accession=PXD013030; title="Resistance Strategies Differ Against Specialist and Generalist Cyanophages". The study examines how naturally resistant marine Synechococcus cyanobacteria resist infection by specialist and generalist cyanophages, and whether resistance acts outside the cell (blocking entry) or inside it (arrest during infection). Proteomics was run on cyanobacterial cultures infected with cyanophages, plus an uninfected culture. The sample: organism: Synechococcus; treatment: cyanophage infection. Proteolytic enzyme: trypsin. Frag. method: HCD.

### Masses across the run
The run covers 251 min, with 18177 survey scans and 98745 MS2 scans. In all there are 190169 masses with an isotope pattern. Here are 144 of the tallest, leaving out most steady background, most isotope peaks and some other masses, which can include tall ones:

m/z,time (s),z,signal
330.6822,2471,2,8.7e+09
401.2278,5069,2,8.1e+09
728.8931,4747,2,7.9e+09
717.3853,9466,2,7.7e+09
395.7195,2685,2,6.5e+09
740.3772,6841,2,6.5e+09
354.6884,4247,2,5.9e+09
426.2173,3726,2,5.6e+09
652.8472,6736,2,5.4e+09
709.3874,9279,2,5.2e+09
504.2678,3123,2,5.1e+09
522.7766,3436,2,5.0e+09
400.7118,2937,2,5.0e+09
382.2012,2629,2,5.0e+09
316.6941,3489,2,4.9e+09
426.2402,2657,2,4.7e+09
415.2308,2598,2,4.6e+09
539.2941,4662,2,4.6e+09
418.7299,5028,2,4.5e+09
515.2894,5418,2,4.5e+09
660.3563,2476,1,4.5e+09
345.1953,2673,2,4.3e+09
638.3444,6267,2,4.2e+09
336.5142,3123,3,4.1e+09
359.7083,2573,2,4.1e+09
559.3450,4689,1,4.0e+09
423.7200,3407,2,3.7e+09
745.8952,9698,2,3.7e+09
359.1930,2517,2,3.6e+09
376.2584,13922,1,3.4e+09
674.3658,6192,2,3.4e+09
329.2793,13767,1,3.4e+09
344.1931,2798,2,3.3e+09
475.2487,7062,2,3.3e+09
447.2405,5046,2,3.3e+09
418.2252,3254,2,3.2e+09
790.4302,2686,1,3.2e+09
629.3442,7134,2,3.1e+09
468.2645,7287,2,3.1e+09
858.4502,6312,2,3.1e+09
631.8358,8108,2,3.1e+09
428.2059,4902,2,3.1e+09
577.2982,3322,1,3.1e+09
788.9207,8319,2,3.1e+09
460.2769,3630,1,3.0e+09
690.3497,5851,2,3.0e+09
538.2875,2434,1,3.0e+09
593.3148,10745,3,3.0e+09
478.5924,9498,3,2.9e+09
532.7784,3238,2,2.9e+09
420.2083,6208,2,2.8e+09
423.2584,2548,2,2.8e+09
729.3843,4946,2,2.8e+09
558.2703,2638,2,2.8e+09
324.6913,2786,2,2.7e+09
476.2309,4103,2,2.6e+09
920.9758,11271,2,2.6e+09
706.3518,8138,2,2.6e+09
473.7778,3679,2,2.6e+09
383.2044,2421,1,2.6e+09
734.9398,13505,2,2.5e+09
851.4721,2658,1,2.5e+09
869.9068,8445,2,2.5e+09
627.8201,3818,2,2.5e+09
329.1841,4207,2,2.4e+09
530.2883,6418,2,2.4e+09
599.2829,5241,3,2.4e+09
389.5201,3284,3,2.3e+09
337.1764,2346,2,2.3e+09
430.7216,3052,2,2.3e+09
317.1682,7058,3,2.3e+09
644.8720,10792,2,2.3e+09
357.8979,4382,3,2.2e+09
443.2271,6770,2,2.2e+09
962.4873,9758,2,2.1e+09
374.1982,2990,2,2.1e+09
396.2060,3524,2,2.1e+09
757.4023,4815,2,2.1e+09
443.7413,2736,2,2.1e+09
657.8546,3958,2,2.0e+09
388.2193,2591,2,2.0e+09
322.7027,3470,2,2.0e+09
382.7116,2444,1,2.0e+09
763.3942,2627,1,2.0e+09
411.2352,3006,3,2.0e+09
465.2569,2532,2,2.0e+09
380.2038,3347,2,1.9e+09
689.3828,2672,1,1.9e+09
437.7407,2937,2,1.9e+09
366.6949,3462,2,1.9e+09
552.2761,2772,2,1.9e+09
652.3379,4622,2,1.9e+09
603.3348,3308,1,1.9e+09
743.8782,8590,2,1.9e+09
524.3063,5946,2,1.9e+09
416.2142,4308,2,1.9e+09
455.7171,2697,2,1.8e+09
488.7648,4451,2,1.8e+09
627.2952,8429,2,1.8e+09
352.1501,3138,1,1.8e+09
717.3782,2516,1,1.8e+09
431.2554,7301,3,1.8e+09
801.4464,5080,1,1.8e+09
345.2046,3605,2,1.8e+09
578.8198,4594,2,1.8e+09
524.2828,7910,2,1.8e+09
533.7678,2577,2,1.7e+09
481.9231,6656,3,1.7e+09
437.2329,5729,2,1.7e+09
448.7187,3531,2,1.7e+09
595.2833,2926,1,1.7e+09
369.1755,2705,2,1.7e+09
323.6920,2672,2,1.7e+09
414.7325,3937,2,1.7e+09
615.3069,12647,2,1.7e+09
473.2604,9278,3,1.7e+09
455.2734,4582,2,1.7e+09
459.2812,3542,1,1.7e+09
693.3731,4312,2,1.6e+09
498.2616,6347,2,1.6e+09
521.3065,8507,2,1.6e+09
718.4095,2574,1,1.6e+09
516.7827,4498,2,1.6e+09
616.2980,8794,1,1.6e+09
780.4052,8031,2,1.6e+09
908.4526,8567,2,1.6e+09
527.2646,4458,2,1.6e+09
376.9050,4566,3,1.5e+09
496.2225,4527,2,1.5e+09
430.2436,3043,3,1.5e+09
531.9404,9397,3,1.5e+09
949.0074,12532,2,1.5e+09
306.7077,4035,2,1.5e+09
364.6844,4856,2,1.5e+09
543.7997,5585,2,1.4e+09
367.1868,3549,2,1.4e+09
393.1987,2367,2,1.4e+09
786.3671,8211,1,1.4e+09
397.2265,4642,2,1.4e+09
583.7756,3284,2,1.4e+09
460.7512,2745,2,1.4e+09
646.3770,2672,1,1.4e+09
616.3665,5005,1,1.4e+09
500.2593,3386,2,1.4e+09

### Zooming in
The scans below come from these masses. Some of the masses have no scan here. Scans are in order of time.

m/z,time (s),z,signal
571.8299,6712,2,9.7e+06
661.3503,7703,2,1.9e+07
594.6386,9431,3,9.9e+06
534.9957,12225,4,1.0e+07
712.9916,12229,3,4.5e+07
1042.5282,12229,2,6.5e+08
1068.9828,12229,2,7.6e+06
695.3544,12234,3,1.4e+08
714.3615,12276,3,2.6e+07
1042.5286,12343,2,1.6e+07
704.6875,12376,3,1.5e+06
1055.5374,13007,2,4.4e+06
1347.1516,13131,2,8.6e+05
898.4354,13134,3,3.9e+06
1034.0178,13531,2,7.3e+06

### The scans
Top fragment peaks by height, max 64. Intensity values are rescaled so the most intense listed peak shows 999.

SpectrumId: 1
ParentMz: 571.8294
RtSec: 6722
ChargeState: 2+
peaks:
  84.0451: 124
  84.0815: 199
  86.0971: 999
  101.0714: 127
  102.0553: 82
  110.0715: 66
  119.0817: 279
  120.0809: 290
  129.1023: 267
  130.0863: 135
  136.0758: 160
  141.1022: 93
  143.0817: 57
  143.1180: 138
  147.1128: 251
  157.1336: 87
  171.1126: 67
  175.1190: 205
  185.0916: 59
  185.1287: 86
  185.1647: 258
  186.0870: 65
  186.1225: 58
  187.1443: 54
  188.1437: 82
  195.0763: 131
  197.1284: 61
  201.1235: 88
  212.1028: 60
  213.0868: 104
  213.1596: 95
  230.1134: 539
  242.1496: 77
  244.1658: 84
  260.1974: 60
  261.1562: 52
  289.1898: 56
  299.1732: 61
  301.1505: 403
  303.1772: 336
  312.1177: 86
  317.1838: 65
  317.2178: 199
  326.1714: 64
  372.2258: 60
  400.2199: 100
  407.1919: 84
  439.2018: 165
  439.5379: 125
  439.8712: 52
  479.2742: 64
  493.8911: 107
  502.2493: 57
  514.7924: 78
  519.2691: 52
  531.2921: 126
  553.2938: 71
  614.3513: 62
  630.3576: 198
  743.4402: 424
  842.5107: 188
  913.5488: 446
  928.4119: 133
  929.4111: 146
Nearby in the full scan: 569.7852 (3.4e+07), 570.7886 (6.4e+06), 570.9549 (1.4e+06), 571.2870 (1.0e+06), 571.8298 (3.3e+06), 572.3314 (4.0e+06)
Annotated peaks:
mz,ion
84.0451,Imm-Q-NH3
86.0971,Imm-L/I
101.0714,Imm-Q
143.1180,internal AV-CO
171.1126,internal AV
175.1190,y1
185.1647,internal VL-CO
212.1028,b2-H2O
213.0868,b2-NH3
213.1596,internal VL
230.1134,b2
299.1732,internal QAV
301.1505,b3
303.1772,y2
372.2258,y6++
400.2199,b4
531.2921,y4
630.3576,y5
743.4402,y6
842.5107,y7
913.5488,y8
Proposed peptide: TQAVLVLDQR 0.99

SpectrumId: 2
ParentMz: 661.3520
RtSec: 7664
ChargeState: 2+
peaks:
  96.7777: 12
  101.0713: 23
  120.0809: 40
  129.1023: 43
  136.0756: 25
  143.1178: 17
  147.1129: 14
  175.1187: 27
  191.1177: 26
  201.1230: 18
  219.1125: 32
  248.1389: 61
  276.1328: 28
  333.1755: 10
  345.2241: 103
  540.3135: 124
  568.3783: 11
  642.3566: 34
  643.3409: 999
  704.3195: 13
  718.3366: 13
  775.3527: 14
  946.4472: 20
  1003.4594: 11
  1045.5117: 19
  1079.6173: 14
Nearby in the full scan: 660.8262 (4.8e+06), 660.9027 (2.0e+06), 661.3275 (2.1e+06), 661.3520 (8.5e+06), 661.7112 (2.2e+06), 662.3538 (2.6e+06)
Annotated peaks: nothing assigned
Proposed peptide: unassigned

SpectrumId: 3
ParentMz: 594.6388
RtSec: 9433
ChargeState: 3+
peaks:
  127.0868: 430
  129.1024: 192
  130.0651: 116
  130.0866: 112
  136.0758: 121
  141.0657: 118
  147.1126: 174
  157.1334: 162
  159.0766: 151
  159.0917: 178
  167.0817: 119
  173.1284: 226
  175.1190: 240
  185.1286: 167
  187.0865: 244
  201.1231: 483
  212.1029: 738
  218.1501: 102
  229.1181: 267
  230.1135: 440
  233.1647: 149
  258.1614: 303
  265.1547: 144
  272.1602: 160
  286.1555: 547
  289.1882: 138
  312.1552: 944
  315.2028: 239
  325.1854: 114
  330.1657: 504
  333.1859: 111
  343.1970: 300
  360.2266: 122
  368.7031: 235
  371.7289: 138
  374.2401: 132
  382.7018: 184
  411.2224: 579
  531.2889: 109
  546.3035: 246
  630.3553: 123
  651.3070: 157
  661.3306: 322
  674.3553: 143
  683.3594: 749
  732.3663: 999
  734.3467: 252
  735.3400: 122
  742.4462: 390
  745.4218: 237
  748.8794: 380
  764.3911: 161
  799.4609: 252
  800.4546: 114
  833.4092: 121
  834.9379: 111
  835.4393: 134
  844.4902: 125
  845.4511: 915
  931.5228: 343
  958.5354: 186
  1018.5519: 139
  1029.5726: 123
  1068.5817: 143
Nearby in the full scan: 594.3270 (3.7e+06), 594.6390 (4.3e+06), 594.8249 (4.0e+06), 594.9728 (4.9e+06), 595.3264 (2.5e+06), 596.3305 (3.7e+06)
Annotated peaks:
mz,ion
159.0917,Imm-W
175.1190,y1
258.1614,a2
286.1555,b2
531.2889,y5
674.3553,y13-H2O++
683.3594,y13++
745.4218,y7
748.8794,y14++
833.4092,y15-NH3++
844.4902,y8
931.5228,y9
1068.5817,y10
Proposed peptide: VWMPEAHSVTLLEGGR 0.99

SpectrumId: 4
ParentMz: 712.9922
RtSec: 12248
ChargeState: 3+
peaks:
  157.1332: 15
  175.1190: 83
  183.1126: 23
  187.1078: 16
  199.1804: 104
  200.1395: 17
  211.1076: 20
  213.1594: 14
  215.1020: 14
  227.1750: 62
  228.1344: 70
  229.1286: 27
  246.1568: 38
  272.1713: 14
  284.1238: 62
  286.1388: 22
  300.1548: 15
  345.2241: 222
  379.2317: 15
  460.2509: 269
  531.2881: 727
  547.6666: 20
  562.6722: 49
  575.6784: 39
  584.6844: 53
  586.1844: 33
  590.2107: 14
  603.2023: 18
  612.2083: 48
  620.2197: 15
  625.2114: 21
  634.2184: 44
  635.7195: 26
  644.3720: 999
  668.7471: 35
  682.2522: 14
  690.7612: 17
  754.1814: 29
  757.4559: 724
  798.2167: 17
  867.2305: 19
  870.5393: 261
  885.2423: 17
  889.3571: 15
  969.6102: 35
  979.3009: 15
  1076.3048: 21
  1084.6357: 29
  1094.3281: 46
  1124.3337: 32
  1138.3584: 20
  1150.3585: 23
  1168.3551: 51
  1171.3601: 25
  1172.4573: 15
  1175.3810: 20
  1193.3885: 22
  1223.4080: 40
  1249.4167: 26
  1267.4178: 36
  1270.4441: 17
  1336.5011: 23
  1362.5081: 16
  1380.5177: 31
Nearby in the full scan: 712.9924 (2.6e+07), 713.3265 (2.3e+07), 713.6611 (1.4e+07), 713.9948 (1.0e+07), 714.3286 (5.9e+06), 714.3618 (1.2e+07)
Annotated peaks:
mz,ion
175.1190,y1
187.1078,internal DV-CO
199.1804,internal LI-CO
200.1395,a2
211.1076,b2-NH3
213.1594,internal VL
215.1020,internal DV
227.1750,internal LI
228.1344,b2
229.1286,y2-NH3
246.1568,y2
284.1238,internal PAD
286.1388,internal ADV
300.1548,internal LAD
345.2241,y3
379.2317,y7++
460.2509,y4
531.2881,y5
644.3720,y6
757.4559,y7
798.2167,b7
867.2305,b8-H2O
870.5393,y8
885.2423,b8
969.6102,y9
1084.6357,y10
1150.3585,b11-H2O
1168.3551,b11
1249.4167,b12-H2O
1267.4178,b12
1362.5081,b13-H2O
1380.5177,b13
Proposed peptide: LNTEGDDSPADVLILADVAR plus an iron(III) ion in place of three protons (+52.911 Da), site not determined 0.90

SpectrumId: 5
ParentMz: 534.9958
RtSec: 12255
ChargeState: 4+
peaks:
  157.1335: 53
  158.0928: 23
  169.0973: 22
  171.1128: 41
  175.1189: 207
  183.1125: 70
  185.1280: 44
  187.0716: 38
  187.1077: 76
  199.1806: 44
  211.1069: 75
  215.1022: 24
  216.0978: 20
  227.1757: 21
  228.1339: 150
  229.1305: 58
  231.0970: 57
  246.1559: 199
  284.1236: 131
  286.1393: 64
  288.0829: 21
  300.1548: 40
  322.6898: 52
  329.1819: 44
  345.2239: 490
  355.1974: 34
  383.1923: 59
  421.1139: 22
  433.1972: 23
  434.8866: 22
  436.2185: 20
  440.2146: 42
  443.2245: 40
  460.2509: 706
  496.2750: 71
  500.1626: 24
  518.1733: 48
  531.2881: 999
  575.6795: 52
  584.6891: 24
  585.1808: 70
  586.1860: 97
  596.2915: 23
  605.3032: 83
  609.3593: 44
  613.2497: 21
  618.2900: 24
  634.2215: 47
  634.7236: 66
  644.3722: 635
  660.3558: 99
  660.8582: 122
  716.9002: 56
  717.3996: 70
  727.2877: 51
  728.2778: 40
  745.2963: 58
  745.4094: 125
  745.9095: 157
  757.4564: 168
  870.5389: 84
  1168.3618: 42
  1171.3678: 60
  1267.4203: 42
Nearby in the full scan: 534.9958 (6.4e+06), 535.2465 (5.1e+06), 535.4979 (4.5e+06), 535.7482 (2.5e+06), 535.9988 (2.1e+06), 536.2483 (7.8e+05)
Same neutral mass as scan 4, at another charge and at about the same time. A modification may sit on another residue here, which would move the fragments between the two sites. Shared peaks include scan 4's y1, y2, y3, y4, y5, y6, y7 and y8.
Annotated peaks:
mz,ion
157.1335,internal LA-CO
158.0928,y1-NH3
169.0973,internal PA
171.1128,internal VA
175.1189,y1
185.1280,internal LA
187.0716,internal EG
187.1077,internal DV-CO
199.1806,internal LI-CO
211.1069,b2-NH3
215.1022,internal DV
216.0978,internal NT
227.1757,internal LI
228.1339,b2
229.1305,y2-NH3
231.0970,internal TE
246.1559,y2
286.1393,internal ADV
288.0829,internal GDD
300.1548,internal LAD
322.6898,y6++
329.1819,b3
345.2239,y3
440.2146,b4-H2O
443.2245,y4-NH3
460.2509,y4
531.2881,y5
613.2497,b6-NH3
644.3722,y6
727.2877,b7-H2O
728.2778,b7-NH3
745.2963,b7
757.4564,y7
870.5389,y8
1168.3618,b11
1267.4203,b12
Proposed peptide: LNTEGDDSPADVLILADVAR plus an iron(III) ion in place of three protons (+52.911 Da), site not determined 0.90

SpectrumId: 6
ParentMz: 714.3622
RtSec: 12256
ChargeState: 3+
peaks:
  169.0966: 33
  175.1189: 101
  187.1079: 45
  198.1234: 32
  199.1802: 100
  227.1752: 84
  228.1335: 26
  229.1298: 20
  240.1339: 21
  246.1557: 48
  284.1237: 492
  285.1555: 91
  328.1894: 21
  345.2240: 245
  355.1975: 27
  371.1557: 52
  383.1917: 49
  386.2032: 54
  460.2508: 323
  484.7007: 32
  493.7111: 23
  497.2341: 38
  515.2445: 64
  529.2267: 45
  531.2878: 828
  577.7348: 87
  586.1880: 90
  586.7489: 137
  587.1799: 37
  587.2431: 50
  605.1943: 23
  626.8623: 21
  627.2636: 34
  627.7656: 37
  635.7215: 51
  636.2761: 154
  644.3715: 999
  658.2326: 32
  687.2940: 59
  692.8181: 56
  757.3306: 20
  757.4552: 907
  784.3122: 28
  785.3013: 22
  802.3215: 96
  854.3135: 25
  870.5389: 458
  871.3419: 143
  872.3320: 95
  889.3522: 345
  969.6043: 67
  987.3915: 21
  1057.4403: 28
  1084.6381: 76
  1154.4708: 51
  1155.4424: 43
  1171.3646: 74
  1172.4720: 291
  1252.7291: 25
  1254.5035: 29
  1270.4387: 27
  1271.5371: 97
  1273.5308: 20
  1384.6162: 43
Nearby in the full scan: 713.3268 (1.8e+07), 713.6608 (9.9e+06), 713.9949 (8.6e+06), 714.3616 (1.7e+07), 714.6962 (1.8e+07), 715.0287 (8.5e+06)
Relative to scan 4, the neutral mass is about 4.11 Da heavier. Shared peaks include that scan's y3, y4, y5, y6, y7, y8, y9 and y10. Shifted by that mass: scan 4's b7 to 802.3215, b8 to 889.3522, b11 to 1172.4720, b12 to 1271.5371, b13 to 1384.6162.
Annotated peaks:
mz,ion
169.0966,internal PA
175.1189,y1
199.1802,internal LI-CO
227.1752,internal LI
229.1298,y2-NH3
246.1557,y2
284.1237,internal PAD
285.1555,b2
345.2240,y3
371.1557,internal DSPA
383.1917,internal PADV
386.2032,b3
460.2508,y4
497.2341,b4-H2O
515.2445,b4
531.2878,y5
626.8623,y12++
644.3715,y6
687.2940,b6
757.4552,y7
784.3122,b7-H2O
785.3013,b7-NH3
802.3215,b7
870.5389,y8
871.3419,b8-H2O
872.3320,b8-NH3
889.3522,b8
969.6043,y9
1057.4403,b10
1084.6381,y10
1155.4424,b11-NH3
1172.4720,b11
1252.7291,y12
1254.5035,b12-NH3
1271.5371,b12
1384.6162,b13
Proposed peptide: (cam)-LNTEGDDSPADVLILADVAR 0.50; or anything else 0.50

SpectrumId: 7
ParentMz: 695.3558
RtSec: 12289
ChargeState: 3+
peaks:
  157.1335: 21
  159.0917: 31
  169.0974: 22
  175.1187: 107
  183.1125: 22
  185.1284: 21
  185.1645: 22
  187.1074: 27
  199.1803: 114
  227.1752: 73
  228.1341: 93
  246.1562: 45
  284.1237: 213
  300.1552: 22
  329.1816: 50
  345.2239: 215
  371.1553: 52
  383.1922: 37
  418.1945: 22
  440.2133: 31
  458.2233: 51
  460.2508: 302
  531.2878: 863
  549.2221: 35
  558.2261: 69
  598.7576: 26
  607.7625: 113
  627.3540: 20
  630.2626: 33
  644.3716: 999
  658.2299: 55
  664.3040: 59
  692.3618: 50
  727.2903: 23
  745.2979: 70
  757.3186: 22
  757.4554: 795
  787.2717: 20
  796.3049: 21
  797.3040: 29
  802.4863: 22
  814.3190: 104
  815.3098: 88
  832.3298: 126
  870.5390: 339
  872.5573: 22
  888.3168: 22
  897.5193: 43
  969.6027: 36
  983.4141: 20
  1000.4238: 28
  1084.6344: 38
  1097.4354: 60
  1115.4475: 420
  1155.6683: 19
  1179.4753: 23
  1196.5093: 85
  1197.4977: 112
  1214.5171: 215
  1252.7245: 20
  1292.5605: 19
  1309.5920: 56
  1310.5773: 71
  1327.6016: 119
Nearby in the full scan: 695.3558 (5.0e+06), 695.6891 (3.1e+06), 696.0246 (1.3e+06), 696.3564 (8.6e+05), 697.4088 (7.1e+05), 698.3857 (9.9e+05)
Compared with scan 5, this peptide measures about 52.91 Da lighter. The peaks in common include that scan's y1, y2, y3, y4, y5, y6, y7 and y8. Shifted by that mass: scan 5's b11 to 1115.4475, b12 to 1214.5171.
Annotated peaks:
mz,ion
157.1335,internal LA-CO
169.0974,internal PA
175.1187,y1
185.1284,internal LA
199.1803,internal LI-CO
227.1752,internal LI
228.1341,b2
246.1562,y2
284.1237,internal PAD
300.1552,internal LAD
329.1816,b3
345.2239,y3
371.1553,internal DSPA
383.1922,internal PADV
440.2133,b4-H2O
458.2233,b4
460.2508,y4
531.2878,y5
644.3716,y6
727.2903,b7-H2O
745.2979,b7
757.4554,y7
814.3190,b8-H2O
815.3098,b8-NH3
832.3298,b8
870.5390,y8
969.6027,y9
1000.4238,b10
1084.6344,y10
1097.4354,b11-H2O
1115.4475,b11
1155.6683,y11
1196.5093,b12-H2O
1197.4977,b12-NH3
1214.5171,b12
1252.7245,y12
1309.5920,b13-H2O
1310.5773,b13-NH3
1327.6016,b13
Proposed peptide: LNTEGDDSPADVLILADVAR 0.99

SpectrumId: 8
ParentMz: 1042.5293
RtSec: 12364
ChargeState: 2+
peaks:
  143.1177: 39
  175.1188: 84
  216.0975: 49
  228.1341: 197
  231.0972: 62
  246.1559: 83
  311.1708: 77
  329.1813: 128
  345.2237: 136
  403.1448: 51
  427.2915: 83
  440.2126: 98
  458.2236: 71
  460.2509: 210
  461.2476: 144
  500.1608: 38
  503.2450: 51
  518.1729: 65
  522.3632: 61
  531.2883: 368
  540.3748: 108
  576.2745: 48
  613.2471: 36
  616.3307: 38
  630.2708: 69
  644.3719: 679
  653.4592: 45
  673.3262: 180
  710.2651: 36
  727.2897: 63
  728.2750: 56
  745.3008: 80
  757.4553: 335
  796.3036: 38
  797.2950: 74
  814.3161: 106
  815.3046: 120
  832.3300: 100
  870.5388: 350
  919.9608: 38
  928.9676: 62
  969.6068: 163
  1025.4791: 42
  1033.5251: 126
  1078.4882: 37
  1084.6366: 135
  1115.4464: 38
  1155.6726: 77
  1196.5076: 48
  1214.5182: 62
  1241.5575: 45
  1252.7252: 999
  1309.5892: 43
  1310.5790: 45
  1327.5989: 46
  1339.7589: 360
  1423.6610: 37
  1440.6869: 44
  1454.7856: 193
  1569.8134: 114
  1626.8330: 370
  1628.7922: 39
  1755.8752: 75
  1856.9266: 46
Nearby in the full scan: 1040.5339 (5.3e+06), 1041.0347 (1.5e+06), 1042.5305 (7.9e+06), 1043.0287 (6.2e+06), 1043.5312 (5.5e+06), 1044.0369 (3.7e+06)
Same neutral mass as scan 7, at another charge. Shared peaks include scan 7's y5, y6, y7, y8, y9, y10, y11 and y12.
Annotated peaks:
mz,ion
175.1188,y1
216.0975,internal NT
228.1341,b2
231.0972,internal TE
246.1559,y2
311.1708,b3-H2O
329.1813,b3
345.2237,y3
403.1448,internal TEGD
440.2126,b4-H2O
458.2236,b4
460.2509,y4
531.2883,y5
613.2471,b6-NH3
630.2708,b6
644.3719,y6
727.2897,b7-H2O
728.2750,b7-NH3
745.3008,b7
757.4553,y7
814.3161,b8-H2O
815.3046,b8-NH3
832.3300,b8
870.5388,y8
919.9608,y18-H2O++
928.9676,y18++
969.6068,y9
1033.5251,p-H2O++
1084.6366,y10
1115.4464,b11
1155.6726,y11
1196.5076,b12-H2O
1214.5182,b12
1252.7252,y12
1309.5892,b13-H2O
1310.5790,b13-NH3
1327.5989,b13
1339.7589,y13
1423.6610,b14-NH3
1440.6869,b14
1454.7856,y14
1569.8134,y15
1626.8330,y16
1755.8752,y17
1856.9266,y18
Proposed peptide: LNTEGDDSPADVLILADVAR 0.99

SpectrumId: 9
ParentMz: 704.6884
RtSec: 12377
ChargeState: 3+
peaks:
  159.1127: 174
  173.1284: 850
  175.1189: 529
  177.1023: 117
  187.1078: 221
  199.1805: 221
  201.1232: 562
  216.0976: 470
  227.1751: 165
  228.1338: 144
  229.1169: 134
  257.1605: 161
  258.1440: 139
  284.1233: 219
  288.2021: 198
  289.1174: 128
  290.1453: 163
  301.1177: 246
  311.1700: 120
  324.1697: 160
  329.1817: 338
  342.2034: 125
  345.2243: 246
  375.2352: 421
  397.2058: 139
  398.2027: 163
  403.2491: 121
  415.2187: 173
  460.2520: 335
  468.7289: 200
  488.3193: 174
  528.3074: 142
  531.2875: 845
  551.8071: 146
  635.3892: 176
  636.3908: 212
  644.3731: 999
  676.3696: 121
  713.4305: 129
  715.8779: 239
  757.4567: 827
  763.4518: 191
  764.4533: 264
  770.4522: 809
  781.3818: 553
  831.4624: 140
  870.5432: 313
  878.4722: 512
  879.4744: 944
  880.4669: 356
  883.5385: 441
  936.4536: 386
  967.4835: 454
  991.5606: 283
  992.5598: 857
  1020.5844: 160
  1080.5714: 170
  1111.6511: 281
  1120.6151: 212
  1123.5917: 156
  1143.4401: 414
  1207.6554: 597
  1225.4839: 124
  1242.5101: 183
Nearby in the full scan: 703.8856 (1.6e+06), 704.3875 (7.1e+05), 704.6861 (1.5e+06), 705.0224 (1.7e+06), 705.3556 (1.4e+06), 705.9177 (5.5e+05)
Relative to scan 7, the neutral mass is about 28.00 Da heavier. The peaks in common include scan 7's b3, y1, y3, y4, y5, y6, y7 and y8. Moved by the same mass: that scan's b11 to 1143.4401, b12 to 1242.5101.
Annotated peaks:
mz,ion
175.1189,y1
228.1338,b2
284.1233,internal S(fo)PA
311.1700,b3-H2O
329.1817,b3
345.2243,y3
460.2520,y4
531.2875,y5
644.3731,y6
757.4567,y7
870.5432,y8
1143.4401,b11
1225.4839,b12-NH3
1242.5101,b12
Proposed peptide: LNTEGDDS(fo)PADVLILADVAR 0.80; or anything else 0.20

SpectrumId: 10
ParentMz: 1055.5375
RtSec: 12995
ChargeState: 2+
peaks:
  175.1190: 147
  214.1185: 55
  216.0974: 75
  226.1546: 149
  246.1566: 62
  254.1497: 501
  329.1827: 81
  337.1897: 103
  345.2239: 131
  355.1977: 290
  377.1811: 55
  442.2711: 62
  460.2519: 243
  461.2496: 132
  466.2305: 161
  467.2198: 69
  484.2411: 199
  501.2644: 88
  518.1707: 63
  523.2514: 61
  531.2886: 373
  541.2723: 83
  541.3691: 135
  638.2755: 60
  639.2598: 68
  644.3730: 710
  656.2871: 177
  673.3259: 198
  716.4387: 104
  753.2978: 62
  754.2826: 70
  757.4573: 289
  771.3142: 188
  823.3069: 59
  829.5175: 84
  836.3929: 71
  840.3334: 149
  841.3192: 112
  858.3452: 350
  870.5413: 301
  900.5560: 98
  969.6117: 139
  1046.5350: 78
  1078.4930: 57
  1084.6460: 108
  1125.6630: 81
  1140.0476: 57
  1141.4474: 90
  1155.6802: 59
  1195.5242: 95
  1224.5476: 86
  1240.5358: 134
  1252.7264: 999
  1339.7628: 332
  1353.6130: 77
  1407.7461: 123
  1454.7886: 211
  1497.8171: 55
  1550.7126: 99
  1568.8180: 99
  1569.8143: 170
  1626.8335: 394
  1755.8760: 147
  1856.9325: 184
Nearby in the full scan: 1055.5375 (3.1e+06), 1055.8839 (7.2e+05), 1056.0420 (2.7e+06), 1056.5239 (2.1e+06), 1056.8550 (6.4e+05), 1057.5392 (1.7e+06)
Annotated peaks:
mz,ion
175.1190,y1
216.0974,internal NT
226.1546,a2
246.1566,y2
254.1497,b2
337.1897,b3-H2O
345.2239,y3
355.1977,b3
460.2519,y4
466.2305,b4-H2O
467.2198,b4-NH3
484.2411,b4
523.2514,b5-H2O
531.2886,y5
638.2755,b6-H2O
639.2598,b6-NH3
644.3730,y6
656.2871,b6
753.2978,b7-H2O
754.2826,b7-NH3
757.4573,y7
771.3142,b7
840.3334,b8-H2O
841.3192,b8-NH3
858.3452,b8
870.5413,y8
969.6117,y9
1046.5350,p-H2O++
1084.6460,y10
1155.6802,y11
1240.5358,b12
1252.7264,y12
1339.7628,y13
1353.6130,b13
1454.7886,y14
1569.8143,y15
1626.8335,y16
1755.8760,y17
1856.9325,y18
Proposed peptide: (+26)-LNTEGDDSPADVLILADVAR 0.45; or anything else 0.55

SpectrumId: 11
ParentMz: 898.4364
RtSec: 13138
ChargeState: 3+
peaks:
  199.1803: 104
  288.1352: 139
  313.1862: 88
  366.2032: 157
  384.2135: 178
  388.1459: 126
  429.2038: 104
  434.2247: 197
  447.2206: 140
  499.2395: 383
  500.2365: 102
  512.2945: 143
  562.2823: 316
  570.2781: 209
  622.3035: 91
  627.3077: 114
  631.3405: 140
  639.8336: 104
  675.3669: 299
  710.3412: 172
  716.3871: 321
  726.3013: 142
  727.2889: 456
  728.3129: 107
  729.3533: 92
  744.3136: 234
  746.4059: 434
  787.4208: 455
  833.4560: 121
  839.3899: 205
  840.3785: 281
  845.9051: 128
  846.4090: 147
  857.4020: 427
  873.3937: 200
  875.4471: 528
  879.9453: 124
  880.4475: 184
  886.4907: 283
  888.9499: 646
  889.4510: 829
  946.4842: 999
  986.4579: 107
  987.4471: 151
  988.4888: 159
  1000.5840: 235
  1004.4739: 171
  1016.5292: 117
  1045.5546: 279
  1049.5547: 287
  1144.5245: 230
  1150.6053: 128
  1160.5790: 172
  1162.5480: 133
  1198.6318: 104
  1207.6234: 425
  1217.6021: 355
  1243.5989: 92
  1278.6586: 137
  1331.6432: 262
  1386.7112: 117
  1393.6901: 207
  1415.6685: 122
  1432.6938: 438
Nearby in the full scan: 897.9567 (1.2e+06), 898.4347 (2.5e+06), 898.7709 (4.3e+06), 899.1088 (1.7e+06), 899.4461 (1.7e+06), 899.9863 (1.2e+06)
Annotated peaks:
mz,ion
313.1862,internal AIQ
388.1459,internal TNGD
434.2247,y4
562.2823,y5
675.3669,y6
726.3013,b7-H2O
727.2889,b7-NH3
744.3136,b7
746.4059,y7
839.3899,b8-H2O
840.3785,b8-NH3
857.4020,b8
875.4471,y8
946.4842,y9
986.4579,b9-H2O
987.4471,b9-NH3
1004.4739,b9
1045.5546,y10
1144.5245,b11-H2O
1160.5790,y11
1162.5480,b11
1217.6021,y12
1243.5989,b12-H2O
1331.6432,y13
1415.6685,y14-NH3
1432.6938,y14
Proposed peptide: QTGEDNVLFGTVTNGDVAEAIQDATK 0.99

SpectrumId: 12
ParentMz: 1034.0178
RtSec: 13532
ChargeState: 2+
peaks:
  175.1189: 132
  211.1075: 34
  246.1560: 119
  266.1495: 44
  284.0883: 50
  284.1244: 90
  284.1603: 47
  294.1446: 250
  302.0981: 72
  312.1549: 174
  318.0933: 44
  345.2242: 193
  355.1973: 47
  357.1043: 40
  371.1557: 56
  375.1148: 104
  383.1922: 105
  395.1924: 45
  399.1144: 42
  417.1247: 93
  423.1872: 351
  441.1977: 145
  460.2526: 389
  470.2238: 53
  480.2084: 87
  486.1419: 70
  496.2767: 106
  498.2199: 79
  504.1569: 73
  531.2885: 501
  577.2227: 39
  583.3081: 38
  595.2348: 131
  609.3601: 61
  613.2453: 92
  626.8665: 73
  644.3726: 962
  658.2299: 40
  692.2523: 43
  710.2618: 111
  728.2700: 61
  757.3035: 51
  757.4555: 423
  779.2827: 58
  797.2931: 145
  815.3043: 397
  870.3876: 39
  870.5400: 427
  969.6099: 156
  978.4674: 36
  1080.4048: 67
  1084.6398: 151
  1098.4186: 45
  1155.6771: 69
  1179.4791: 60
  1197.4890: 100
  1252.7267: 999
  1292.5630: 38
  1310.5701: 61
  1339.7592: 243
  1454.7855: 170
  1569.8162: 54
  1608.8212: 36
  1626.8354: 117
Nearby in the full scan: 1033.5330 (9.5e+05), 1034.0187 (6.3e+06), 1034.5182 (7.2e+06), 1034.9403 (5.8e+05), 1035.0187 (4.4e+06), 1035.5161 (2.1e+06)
Against scan 8, this peptide measures about 17.02 Da lighter. Shared peaks include scan 8's y9, y10, y11, y12, y13, y14, y15 and y16. Shifted by that mass: scan 8's b2 to 211.1075, b3 to 312.1549, b4 to 441.1977, b6 to 613.2453, b7 to 728.2700.
Annotated peaks:
mz,ion
175.1189,y1
211.1075,b2
246.1560,y2
284.0883,internal EGD-H2O
284.1244,internal PAD
284.1603,a3
294.1446,b3-H2O
302.0981,internal EGD
312.1549,b3
318.0933,internal DDS
345.2242,y3
371.1557,internal DSPA
375.1148,internal GDDS
383.1922,internal PADV
417.1247,internal EGDD
423.1872,b4-H2O
441.1977,b4
460.2526,y4
470.2238,a5
480.2084,b5-H2O
496.2767,internal PADVL
498.2199,b5
531.2885,y5
595.2348,b6-H2O
609.3601,internal PADVLI
613.2453,b6
626.8665,y12++
644.3726,y6
710.2618,b7-H2O
728.2700,b7
757.4555,y7
797.2931,b8-H2O
815.3043,b8
870.5400,y8
969.6099,y9
1080.4048,b11-H2O
1084.6398,y10
1098.4186,b11
1155.6771,y11
1179.4791,b12-H2O
1197.4890,b12
1252.7267,y12
1292.5630,b13-H2O
1310.5701,b13
1339.7592,y13
1454.7855,y14
1569.8162,y15
1608.8212,y16-H2O
1626.8354,y16
Proposed peptide: LN(-nh3)TEGDDSPADVLILADVAR 0.70; or anything else 0.30

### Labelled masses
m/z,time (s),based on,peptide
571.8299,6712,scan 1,TQAVLVLDQR
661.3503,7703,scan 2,unlabelled
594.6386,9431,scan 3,VWMPEAHSVTLLEGGR
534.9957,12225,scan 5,"LNTEGDDSPADVLILADVAR plus an iron(III) ion in place of three protons (+52.911 Da), site not determined"
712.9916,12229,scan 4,"LNTEGDDSPADVLILADVAR, carrying an iron(III) ion in place of three protons (+52.911 Da) at an undetermined site"
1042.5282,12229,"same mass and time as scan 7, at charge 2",LNTEGDDSPADVLILADVAR
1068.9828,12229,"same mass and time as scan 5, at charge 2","LNTEGDDSPADVLILADVAR plus an iron(III) ion in place of three protons (+52.911 Da), site not determined"
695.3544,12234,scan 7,LNTEGDDSPADVLILADVAR
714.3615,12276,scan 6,(cam)-LNTEGDDSPADVLILADVAR (uncertain)
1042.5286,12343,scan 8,LNTEGDDSPADVLILADVAR
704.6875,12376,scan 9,LNTEGDDS(fo)PADVLILADVAR (uncertain)
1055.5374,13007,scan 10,(+26)-LNTEGDDSPADVLILADVAR (only a guess)
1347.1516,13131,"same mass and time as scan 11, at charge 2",QTGEDNVLFGTVTNGDVAEAIQDATK
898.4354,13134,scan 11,QTGEDNVLFGTVTNGDVAEAIQDATK
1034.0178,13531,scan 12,LN(-nh3)TEGDDSPADVLILADVAR (uncertain)